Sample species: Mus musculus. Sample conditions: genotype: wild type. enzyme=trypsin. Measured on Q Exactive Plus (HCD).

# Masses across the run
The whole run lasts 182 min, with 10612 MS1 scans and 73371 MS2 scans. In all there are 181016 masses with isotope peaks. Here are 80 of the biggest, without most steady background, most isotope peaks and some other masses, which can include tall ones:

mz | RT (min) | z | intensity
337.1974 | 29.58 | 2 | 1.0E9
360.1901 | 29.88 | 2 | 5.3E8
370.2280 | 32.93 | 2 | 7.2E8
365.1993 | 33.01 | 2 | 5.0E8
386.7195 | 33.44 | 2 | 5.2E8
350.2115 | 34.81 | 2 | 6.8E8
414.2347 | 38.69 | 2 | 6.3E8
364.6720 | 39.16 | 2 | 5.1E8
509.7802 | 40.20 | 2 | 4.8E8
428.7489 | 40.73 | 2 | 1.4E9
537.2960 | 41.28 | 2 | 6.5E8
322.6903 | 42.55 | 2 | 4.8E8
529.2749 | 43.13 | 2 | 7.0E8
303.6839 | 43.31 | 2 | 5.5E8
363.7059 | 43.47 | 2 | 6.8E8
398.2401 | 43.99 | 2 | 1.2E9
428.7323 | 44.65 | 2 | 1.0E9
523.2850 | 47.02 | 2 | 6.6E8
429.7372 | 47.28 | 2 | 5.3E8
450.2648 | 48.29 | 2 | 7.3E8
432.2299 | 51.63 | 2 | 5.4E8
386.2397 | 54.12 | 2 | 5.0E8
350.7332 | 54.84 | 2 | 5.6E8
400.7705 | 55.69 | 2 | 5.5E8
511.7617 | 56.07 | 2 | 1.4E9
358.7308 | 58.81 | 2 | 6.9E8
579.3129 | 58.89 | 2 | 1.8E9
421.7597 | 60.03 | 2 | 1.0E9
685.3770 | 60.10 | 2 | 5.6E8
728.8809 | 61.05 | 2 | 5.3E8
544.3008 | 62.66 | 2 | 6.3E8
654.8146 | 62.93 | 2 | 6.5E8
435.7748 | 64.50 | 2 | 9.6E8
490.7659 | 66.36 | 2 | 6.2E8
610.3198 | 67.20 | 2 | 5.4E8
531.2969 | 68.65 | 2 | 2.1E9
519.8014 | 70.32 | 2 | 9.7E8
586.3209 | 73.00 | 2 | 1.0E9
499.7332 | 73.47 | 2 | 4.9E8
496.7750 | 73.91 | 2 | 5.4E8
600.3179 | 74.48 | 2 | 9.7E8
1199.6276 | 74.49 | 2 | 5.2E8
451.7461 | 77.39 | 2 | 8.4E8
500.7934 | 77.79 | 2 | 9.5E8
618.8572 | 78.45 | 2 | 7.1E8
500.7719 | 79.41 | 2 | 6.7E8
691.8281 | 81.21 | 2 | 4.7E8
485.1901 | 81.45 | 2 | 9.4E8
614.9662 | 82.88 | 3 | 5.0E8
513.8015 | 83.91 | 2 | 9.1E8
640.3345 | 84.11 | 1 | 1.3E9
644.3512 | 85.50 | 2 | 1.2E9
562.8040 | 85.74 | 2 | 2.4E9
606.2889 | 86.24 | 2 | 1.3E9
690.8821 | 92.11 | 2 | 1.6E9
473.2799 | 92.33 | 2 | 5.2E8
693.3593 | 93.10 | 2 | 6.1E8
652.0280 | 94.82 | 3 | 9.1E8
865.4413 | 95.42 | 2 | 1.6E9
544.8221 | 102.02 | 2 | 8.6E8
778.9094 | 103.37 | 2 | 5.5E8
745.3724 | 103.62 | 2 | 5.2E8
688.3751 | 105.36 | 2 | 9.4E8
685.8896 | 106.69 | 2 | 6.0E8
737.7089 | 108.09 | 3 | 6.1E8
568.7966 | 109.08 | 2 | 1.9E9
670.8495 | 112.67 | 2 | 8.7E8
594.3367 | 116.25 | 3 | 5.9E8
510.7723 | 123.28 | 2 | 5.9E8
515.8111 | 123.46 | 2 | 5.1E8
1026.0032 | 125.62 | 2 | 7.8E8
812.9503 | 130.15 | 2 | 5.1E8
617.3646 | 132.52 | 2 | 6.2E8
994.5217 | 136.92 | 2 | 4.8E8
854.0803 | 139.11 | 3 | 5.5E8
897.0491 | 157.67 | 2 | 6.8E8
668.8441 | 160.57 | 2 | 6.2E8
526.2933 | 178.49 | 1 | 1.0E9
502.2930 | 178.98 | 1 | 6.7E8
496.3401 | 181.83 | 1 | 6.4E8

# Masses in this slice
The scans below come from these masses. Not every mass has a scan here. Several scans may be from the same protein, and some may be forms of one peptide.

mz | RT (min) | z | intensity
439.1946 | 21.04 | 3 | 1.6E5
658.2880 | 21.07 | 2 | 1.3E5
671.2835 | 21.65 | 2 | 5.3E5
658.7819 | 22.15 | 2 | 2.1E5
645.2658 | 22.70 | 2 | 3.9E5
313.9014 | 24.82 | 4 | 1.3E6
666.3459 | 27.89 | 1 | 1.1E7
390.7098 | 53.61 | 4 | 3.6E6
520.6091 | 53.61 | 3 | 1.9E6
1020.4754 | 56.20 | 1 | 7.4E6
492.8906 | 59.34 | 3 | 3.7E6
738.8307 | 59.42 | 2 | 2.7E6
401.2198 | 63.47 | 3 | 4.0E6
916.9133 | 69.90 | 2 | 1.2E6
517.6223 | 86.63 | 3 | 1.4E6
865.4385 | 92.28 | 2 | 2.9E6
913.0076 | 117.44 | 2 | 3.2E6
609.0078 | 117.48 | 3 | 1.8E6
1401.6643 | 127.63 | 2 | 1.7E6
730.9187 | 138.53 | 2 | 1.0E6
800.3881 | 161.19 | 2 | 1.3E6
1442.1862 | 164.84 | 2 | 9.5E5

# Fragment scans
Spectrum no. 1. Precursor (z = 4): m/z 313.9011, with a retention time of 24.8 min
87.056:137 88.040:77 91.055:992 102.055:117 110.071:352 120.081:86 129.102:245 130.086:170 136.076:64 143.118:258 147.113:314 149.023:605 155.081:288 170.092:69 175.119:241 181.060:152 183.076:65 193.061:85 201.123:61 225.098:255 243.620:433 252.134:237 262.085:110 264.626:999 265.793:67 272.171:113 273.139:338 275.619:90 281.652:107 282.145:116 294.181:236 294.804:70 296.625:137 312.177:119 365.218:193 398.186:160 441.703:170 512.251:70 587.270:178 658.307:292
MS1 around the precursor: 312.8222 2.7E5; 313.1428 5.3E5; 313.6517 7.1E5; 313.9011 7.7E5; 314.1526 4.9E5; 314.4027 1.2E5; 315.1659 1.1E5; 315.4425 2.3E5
Likeliest peptide: EAAVSHAGSMHR
Estimated confidence: 99%
From: Nck-associated protein 1 (Nckap1, P28660)
Fragment annotation: 175.119 y1; 312.177 y2; 587.270 y5; 658.307 y6; 398.186 y7++; 265.793 y7+++; 441.703 y8++; 294.804 y8+++; 183.076 b2-H2O; 102.055 a1; 110.071 imm H

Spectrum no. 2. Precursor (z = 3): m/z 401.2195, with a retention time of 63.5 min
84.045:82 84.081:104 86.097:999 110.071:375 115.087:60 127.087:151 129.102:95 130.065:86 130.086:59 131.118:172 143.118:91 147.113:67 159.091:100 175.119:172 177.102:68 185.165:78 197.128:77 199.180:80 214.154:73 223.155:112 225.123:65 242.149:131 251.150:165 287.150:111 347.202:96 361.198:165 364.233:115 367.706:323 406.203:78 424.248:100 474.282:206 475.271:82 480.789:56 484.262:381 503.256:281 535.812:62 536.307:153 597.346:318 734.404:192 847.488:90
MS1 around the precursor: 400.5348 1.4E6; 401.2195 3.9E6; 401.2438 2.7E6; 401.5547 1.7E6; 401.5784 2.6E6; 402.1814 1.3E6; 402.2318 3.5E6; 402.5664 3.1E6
Likeliest peptide: [Carbamidomethyl]-FRLPQPSSGR
Estimated confidence: 60%
From: NADH:ubiquinone oxidoreductase core subunit V3 (Ndufv3, Q3U422), if the peptide is right
Fragment annotation: 175.119 y1; 406.203 y4; 503.256 y5; 361.198 b2; 474.282 b3; 177.102 a1; 84.045 imm Q-NH3; 86.097 imm L/I

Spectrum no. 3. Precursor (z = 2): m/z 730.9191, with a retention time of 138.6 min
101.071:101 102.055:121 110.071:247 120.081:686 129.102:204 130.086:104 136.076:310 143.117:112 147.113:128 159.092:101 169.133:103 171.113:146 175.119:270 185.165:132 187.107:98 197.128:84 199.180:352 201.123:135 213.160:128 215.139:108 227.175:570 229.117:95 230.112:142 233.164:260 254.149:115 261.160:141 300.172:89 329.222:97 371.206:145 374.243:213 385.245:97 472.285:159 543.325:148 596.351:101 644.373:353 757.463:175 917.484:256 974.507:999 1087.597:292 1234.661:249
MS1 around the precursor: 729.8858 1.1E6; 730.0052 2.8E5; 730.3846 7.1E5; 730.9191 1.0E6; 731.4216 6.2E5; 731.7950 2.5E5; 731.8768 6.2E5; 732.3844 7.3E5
Likeliest peptide: ILFIGC[Carbamidomethyl]ITAPTVR
Estimated confidence: 99%
From: Phosphatidylserine synthase 1 (Ptdss1, Q99LH2)
Fragment annotation: 175.119 y1; 472.285 y4; 543.325 y5; 644.373 y6; 757.463 y7; 917.484 y8; 974.507 y9; 1087.597 y10; 1234.661 y11; 227.175 b2; 374.243 b3; 199.180 a2; 143.117 internal IG-CO; 171.113 internal IG; 197.128 internal IT-H2O; 201.123 internal TV; 215.139 internal IT; 233.164 internal LF-CO; 261.160 internal LF; 120.081 imm F

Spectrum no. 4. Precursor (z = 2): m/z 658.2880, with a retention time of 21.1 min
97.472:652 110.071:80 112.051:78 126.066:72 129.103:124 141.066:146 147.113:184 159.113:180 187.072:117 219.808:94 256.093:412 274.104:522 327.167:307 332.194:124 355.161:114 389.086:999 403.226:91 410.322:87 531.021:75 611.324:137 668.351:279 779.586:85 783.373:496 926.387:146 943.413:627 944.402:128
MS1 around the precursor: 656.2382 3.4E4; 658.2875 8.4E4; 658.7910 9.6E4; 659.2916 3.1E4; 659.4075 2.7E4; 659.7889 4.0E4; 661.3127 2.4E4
Likeliest peptide: ADSVC[Carbamidomethyl]DGHAAGQK
Estimated confidence: 99%
From: Breast carcinoma-amplified sequence 1 homolog (Bcas1, Q80YN3)
Fragment annotation: 147.113 y1; 332.194 y3; 403.226 y4; 611.324 y6; 668.351 y7; 783.373 y8; 943.413 y9; 187.072 b2; 274.104 b3; 129.103 y1-H2O; 926.387 y9-NH3; 256.093 b3-H2O; 355.161 b4-H2O; 110.071 imm H

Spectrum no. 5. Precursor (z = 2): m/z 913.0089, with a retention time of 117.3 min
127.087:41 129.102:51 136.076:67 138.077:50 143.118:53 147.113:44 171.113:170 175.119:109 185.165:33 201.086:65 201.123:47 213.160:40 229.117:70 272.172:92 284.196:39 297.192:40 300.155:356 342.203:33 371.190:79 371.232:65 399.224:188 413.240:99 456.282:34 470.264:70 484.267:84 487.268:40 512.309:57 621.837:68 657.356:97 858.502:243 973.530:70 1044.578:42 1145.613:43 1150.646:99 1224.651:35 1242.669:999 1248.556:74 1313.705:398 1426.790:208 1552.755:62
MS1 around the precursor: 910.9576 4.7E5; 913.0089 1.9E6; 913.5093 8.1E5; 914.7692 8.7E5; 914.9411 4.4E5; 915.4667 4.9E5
Likeliest peptide: VAEVIAPTADGTAVELIR
Estimated confidence: 99%
From: RIMS-binding protein 2 (Rimbp2, Q80U40)
Fragment annotation: 175.119 y1; 858.502 y8; 973.530 y9; 487.268 y9++; 1145.613 y11; 1242.669 y12; 621.837 y12++; 1313.705 y13; 657.356 y13++; 1426.790 y14; 171.113 b2; 300.155 b3; 399.224 b4; 512.309 b5; 1224.651 y12-H2O; 143.118 a2; 185.165 internal VI-CO; 201.086 internal AE; 201.123 internal EV-CO; 213.160 internal VI; 229.117 internal EV; 284.196 internal VIA; 342.203 internal EVI; 413.240 internal AEVI

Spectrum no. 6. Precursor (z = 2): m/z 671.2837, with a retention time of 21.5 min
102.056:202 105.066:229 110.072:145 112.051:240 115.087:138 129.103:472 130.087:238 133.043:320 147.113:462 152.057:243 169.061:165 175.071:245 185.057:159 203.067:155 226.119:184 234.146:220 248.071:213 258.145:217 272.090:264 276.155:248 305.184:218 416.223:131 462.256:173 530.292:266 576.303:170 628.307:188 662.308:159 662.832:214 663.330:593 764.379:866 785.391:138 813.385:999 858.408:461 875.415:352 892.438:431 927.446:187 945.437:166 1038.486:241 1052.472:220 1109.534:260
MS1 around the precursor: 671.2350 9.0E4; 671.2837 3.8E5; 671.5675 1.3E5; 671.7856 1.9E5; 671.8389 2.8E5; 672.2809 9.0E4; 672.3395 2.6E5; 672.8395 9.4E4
Likeliest peptide: DSSC[Carbamidomethyl]QTSNSVEK
Estimated confidence: 99%
From: Breast carcinoma-amplified sequence 1 homolog (Bcas1, Q80YN3)
Fragment annotation: 147.113 y1; 276.155 y2; 462.256 y4; 576.303 y5; 663.330 y6; 764.379 y7; 892.438 y8; 1052.472 y9; 203.067 b2; 129.103 y1-H2O; 130.087 y1-NH3; 258.145 y2-H2O; 875.415 y8-NH3; 185.057 b2-H2O; 272.090 b3-H2O; 175.071 a2; 248.071 internal SC[Carbamidomethyl]; 102.056 imm E; 133.043 imm C(cam)

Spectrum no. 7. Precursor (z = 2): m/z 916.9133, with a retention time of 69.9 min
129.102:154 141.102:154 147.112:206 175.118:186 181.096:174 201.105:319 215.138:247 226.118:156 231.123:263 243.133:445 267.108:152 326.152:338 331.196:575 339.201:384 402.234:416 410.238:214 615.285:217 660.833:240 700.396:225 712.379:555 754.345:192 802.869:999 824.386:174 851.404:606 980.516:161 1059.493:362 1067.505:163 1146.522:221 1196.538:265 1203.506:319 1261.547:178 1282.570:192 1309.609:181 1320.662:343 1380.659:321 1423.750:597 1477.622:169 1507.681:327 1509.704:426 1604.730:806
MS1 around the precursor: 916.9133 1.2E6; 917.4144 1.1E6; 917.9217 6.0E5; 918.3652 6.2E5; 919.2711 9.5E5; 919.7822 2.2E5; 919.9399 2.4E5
Likeliest peptide: MPPPQAFTC[Carbamidomethyl]NTADAPSK
Estimated confidence: 90%
From: Mitochondrial Rho GTPase 1 (Rhot1, Q8BG51)
Fragment annotation: 147.112 y1; 331.196 y3; 402.234 y4; 1282.570 y12; 1507.681 y14; 754.345 y14++; 1604.730 y15; 802.869 y15++; 326.152 b3; 129.102 y1-H2O; 201.105 a2

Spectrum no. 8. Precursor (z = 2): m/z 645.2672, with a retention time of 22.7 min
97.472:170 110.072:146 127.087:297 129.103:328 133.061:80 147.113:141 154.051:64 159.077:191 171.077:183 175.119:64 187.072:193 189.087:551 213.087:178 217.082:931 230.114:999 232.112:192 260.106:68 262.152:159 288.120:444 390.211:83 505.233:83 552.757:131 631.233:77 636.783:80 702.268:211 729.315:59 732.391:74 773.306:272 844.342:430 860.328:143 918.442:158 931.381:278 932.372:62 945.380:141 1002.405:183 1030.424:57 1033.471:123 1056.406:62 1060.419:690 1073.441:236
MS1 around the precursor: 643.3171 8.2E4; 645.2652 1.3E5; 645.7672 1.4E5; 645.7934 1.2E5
Likeliest peptide: not identified

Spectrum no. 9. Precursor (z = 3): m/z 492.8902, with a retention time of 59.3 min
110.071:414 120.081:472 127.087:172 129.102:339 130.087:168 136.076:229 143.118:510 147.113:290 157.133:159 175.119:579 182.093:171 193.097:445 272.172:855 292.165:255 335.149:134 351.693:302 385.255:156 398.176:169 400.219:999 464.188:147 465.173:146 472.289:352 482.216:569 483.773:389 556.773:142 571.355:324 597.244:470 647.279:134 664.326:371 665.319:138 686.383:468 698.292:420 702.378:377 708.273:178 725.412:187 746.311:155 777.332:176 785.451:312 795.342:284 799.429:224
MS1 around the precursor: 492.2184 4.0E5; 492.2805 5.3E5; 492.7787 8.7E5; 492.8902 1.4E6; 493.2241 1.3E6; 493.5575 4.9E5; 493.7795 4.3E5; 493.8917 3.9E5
Likeliest peptide: QEHSISPTDFC[Carbamidomethyl]R
Estimated confidence: 99%
From: Mitochondrial Rho GTPase 1 (Rhot1, Q8BG51)
Fragment annotation: 175.119 y1; 335.149 y2; 482.216 y3; 597.244 y4; 698.292 y5; 795.342 y6; 398.176 y6++; 777.332 y6-H2O; 464.188 b4-H2O; 465.173 b4-NH3; 110.071 imm H; 120.081 imm F

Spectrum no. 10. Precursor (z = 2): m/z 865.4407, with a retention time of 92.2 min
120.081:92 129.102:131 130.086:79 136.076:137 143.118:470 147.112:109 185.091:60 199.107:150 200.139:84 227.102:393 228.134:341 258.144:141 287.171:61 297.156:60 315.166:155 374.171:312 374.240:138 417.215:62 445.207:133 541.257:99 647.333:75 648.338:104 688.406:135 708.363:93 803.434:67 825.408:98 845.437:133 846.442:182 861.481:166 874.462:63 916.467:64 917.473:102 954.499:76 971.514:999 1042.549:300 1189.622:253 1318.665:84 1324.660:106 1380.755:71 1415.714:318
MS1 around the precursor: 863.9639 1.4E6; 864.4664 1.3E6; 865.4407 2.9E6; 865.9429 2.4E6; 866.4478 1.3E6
Likeliest peptide: KGEPEREKPGVESMR as its M+1 isotope
Estimated confidence: 60%
From: Nck-associated protein 1 (Nckap1, P28660), if the peptide is right
Fragment annotation: 315.166 b3; 541.257 b5; 954.499 b8; 297.156 b3-H2O; 1189.622 b11-H2O; 1318.665 b12-H2O; 287.171 a3

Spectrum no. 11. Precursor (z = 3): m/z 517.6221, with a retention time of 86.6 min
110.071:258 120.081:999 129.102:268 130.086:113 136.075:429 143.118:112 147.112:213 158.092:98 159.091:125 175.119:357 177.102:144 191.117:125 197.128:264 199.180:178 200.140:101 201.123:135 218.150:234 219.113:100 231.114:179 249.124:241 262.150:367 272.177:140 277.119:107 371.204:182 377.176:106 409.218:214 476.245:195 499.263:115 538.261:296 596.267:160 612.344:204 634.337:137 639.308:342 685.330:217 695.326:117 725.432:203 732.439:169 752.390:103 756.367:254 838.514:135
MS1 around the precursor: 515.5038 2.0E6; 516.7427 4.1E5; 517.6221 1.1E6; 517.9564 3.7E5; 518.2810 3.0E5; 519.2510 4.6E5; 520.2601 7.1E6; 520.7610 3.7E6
Likeliest peptide: QLDEQVLLLQHSK
Estimated confidence: 99%
From: Isoform 7 of PALM2-AKAP2 fusion protein (Pakap, O54931-7) (or a close relative)
Fragment annotation: 147.112 y1; 371.204 y3; 499.263 y4; 612.344 y5; 725.432 y6; 838.514 y7; 129.102 y1-H2O; 130.086 y1-NH3; 177.102 y3-H2O++; 596.267 b5-H2O; 110.071 imm H

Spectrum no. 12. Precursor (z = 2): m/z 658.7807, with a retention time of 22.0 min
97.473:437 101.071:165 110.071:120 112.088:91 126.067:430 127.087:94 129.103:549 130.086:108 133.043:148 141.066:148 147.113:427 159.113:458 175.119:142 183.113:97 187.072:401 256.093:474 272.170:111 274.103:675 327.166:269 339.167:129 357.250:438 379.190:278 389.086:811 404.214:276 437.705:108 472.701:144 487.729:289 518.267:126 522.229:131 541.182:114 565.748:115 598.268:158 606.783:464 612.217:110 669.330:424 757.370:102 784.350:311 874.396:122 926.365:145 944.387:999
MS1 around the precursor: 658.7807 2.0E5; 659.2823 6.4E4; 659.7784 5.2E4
Against scan 4, the neutral mass is about 0.99 Da heavier. Recurring here: scan 4's b2, b3 and y1. Shifted by that mass: that scan's y4 to 404.214, y7 to 669.330, y8 to 784.350, y9 to 944.387.
Likeliest peptide: ADSVC[Carbamidomethyl]DGHAAGQ[Deamidated]K
Estimated confidence: 95%
From: Breast carcinoma-amplified sequence 1 homolog (Bcas1, Q80YN3)
Fragment annotation: 147.113 y1; 404.214 y4; 669.330 y7; 784.350 y8; 944.387 y9; 472.701 y9++; 522.229 y10++; 565.748 y11++; 187.072 b2; 274.103 b3; 129.103 y1-H2O; 130.086 y1-NH3; 926.365 y9-H2O; 256.093 b3-H2O; 110.071 imm H; 133.043 imm C(cam)

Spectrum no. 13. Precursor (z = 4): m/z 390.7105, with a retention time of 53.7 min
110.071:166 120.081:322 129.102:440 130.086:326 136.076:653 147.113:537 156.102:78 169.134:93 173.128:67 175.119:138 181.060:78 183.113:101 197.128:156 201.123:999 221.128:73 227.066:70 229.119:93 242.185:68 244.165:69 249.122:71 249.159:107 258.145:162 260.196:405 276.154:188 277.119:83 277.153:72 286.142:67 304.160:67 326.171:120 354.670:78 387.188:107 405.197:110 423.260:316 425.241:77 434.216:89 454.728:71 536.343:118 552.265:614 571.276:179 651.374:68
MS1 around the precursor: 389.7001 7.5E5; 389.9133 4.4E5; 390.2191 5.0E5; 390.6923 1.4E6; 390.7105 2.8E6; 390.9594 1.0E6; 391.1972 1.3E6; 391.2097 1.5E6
Likeliest peptide: PVEVQVVTHHMQR
Estimated confidence: 99%
From: Actin-related protein 3B (Actr3b, Q641P0)
Fragment annotation: 175.119 y1; 434.216 y3; 571.276 y4; 286.142 y4++; 354.670 y5++; 405.197 y6++; 454.728 y7++; 197.128 b2; 326.171 b3; 425.241 b4; 169.134 a2; 110.071 imm H

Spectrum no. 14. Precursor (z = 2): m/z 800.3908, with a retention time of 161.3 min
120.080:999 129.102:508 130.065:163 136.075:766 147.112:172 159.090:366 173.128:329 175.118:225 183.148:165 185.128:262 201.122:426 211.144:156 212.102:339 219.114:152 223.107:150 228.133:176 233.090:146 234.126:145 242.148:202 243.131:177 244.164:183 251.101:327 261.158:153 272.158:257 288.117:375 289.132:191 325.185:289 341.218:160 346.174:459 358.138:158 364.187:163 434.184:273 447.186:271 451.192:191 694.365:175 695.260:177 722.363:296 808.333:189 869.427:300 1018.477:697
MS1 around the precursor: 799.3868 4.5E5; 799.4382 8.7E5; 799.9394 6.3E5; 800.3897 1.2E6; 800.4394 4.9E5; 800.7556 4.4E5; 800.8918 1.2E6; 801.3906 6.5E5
Likeliest peptide: YSIAFPLLC[Carbamidomethyl]THFM
Estimated confidence: 99%
From: Nck-associated protein 1 (Nckap1, P28660)
Fragment annotation: 434.184 y3; 695.260 y5; 808.333 y6; 1018.477 y8; 251.101 b2; 364.187 b3; 233.090 b2-H2O; 346.174 b3-H2O; 223.107 a2; 272.158 internal SIA; 722.363 internal PLLC[Carbamidomethyl]TH; 120.080 imm F; 136.075 imm Y

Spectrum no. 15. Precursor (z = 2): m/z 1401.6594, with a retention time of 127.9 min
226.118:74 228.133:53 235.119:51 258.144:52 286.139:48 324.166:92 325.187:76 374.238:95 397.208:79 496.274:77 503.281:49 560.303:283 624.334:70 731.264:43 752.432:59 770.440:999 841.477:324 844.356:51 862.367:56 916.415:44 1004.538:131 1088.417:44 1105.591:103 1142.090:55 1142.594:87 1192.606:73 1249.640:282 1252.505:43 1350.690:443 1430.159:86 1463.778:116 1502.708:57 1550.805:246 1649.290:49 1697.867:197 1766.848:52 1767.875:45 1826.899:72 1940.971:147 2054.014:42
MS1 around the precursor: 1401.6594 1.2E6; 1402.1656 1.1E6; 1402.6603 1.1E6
Likeliest peptide: VEGDTC[Carbamidomethyl]SLNEFSITGSTYAPIGEVQK
Estimated confidence: 99%
From: Sarcoplasmic/endoplasmic reticulum calcium ATPase 2 (Atp2a2, O55143)
Fragment annotation: 374.238 y3; 503.281 y4; 560.303 y5; 770.440 y7; 841.477 y8; 1004.538 y9; 1105.591 y10; 1192.606 y11; 1249.640 y12; 1350.690 y13; 1463.778 y14; 1550.805 y15; 1697.867 y16; 1826.899 y17; 1940.971 y18; 2054.014 y19; 286.139 b3; 862.367 b8; 1252.505 b11; 752.432 y7-H2O; 731.264 b7-H2O; 844.356 b8-H2O; 1088.417 b10-NH3; 258.144 a3; 228.133 internal LN; 397.208 internal PIGE; 496.274 internal PIGEV; 624.334 internal PIGEVQ

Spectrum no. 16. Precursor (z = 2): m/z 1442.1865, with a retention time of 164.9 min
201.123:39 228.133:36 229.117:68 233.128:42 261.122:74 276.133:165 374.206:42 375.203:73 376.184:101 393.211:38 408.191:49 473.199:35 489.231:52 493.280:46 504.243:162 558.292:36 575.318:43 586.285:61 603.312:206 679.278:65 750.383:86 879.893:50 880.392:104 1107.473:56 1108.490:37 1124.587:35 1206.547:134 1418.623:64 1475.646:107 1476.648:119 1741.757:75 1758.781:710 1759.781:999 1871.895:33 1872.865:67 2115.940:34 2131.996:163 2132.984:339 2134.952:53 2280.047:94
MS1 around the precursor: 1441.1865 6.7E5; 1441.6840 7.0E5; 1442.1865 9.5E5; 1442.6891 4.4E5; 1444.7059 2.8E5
Likeliest peptide: DLFQVFPYIPWGPDVNNTVC[Carbamidomethyl]TNER as its M+2 isotope
Estimated confidence: 99%
From: Mitochondrial Rho GTPase 1 (Rhot1, Q8BG51)
Fragment annotation: 679.278 y5; 1107.473 y9; 1206.547 y10; 1418.623 y12; 1475.646 y13; 1758.781 y15; 879.893 y15++; 2131.996 y18; 229.117 b2; 376.184 b3; 504.243 b4; 603.312 b5; 750.383 b6; 1741.757 y15-NH3; 586.285 b5-NH3; 201.123 a2; 575.318 a5; 228.133 internal QV; 233.128 internal PY-CO; 261.122 internal PY; 276.133 internal FQ; 374.206 internal PYI; 375.203 internal FQV; 408.191 internal FPY; 880.392 y15++ isotope; 1476.648 y13 isotope; 1759.781 y15 isotope; 2132.984 y18 isotope

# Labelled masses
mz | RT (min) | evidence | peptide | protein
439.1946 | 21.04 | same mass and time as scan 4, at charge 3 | ADSVC[Carbamidomethyl]DGHAAGQK | Bcas1
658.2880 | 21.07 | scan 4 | ADSVC[Carbamidomethyl]DGHAAGQK | Bcas1
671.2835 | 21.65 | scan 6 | DSSC[Carbamidomethyl]QTSNSVEK | Bcas1
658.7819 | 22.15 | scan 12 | ADSVC[Carbamidomethyl]DGHAAGQ[Deamidated]K | Bcas1
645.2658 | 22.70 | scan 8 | unknown | -
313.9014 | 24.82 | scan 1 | EAAVSHAGSMHR | Nckap1
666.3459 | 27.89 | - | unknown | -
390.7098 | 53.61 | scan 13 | PVEVQVVTHHMQR | Actr3b
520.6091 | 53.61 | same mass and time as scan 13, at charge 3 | PVEVQVVTHHMQR | Actr3b
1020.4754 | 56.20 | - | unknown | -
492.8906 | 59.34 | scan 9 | QEHSISPTDFC[Carbamidomethyl]R | Rhot1
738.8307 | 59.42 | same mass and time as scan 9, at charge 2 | QEHSISPTDFC[Carbamidomethyl]R | Rhot1
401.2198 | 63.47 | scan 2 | [Carbamidomethyl]-FRLPQPSSGR (uncertain) | Ndufv3, if the peptide is right
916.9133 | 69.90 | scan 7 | MPPPQAFTC[Carbamidomethyl]NTADAPSK | Rhot1
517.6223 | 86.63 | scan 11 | QLDEQVLLLQHSK | Pakap (or a close relative)
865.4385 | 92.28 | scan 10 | KGEPEREKPGVESMR as its M+1 isotope (uncertain) | Nckap1, if the peptide is right
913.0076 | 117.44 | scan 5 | VAEVIAPTADGTAVELIR | Rimbp2
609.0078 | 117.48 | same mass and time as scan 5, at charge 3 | VAEVIAPTADGTAVELIR | Rimbp2
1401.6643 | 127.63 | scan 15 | VEGDTC[Carbamidomethyl]SLNEFSITGSTYAPIGEVQK | Atp2a2
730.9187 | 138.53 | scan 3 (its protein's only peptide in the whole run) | ILFIGC[Carbamidomethyl]ITAPTVR | Ptdss1 (rests on one peptide)
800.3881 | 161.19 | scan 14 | YSIAFPLLC[Carbamidomethyl]THFM | Nckap1
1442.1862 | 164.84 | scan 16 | DLFQVFPYIPWGPDVNNTVC[Carbamidomethyl]TNER as its M+2 isotope | Rhot1

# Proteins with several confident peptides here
- Scans 1 and 14: 2 peptides of Nck-associated protein 1 (Nckap1, P28660). These scans cover residues 329-340 and 565-577 of its 1128 residues. Scan 10 may belong here too.
- Scans 4, 6 and 12: 2 peptides of Breast carcinoma-amplified sequence 1 homolog (Bcas1, Q80YN3). These scans cover residues 314-326 and 511-522 of its 633 residues.
- Scans 7, 9 and 16: 3 peptides of Mitochondrial Rho GTPase 1 (Rhot1, Q8BG51). These scans cover residues 344-367, 549-560 and 564-580 of its 631 residues.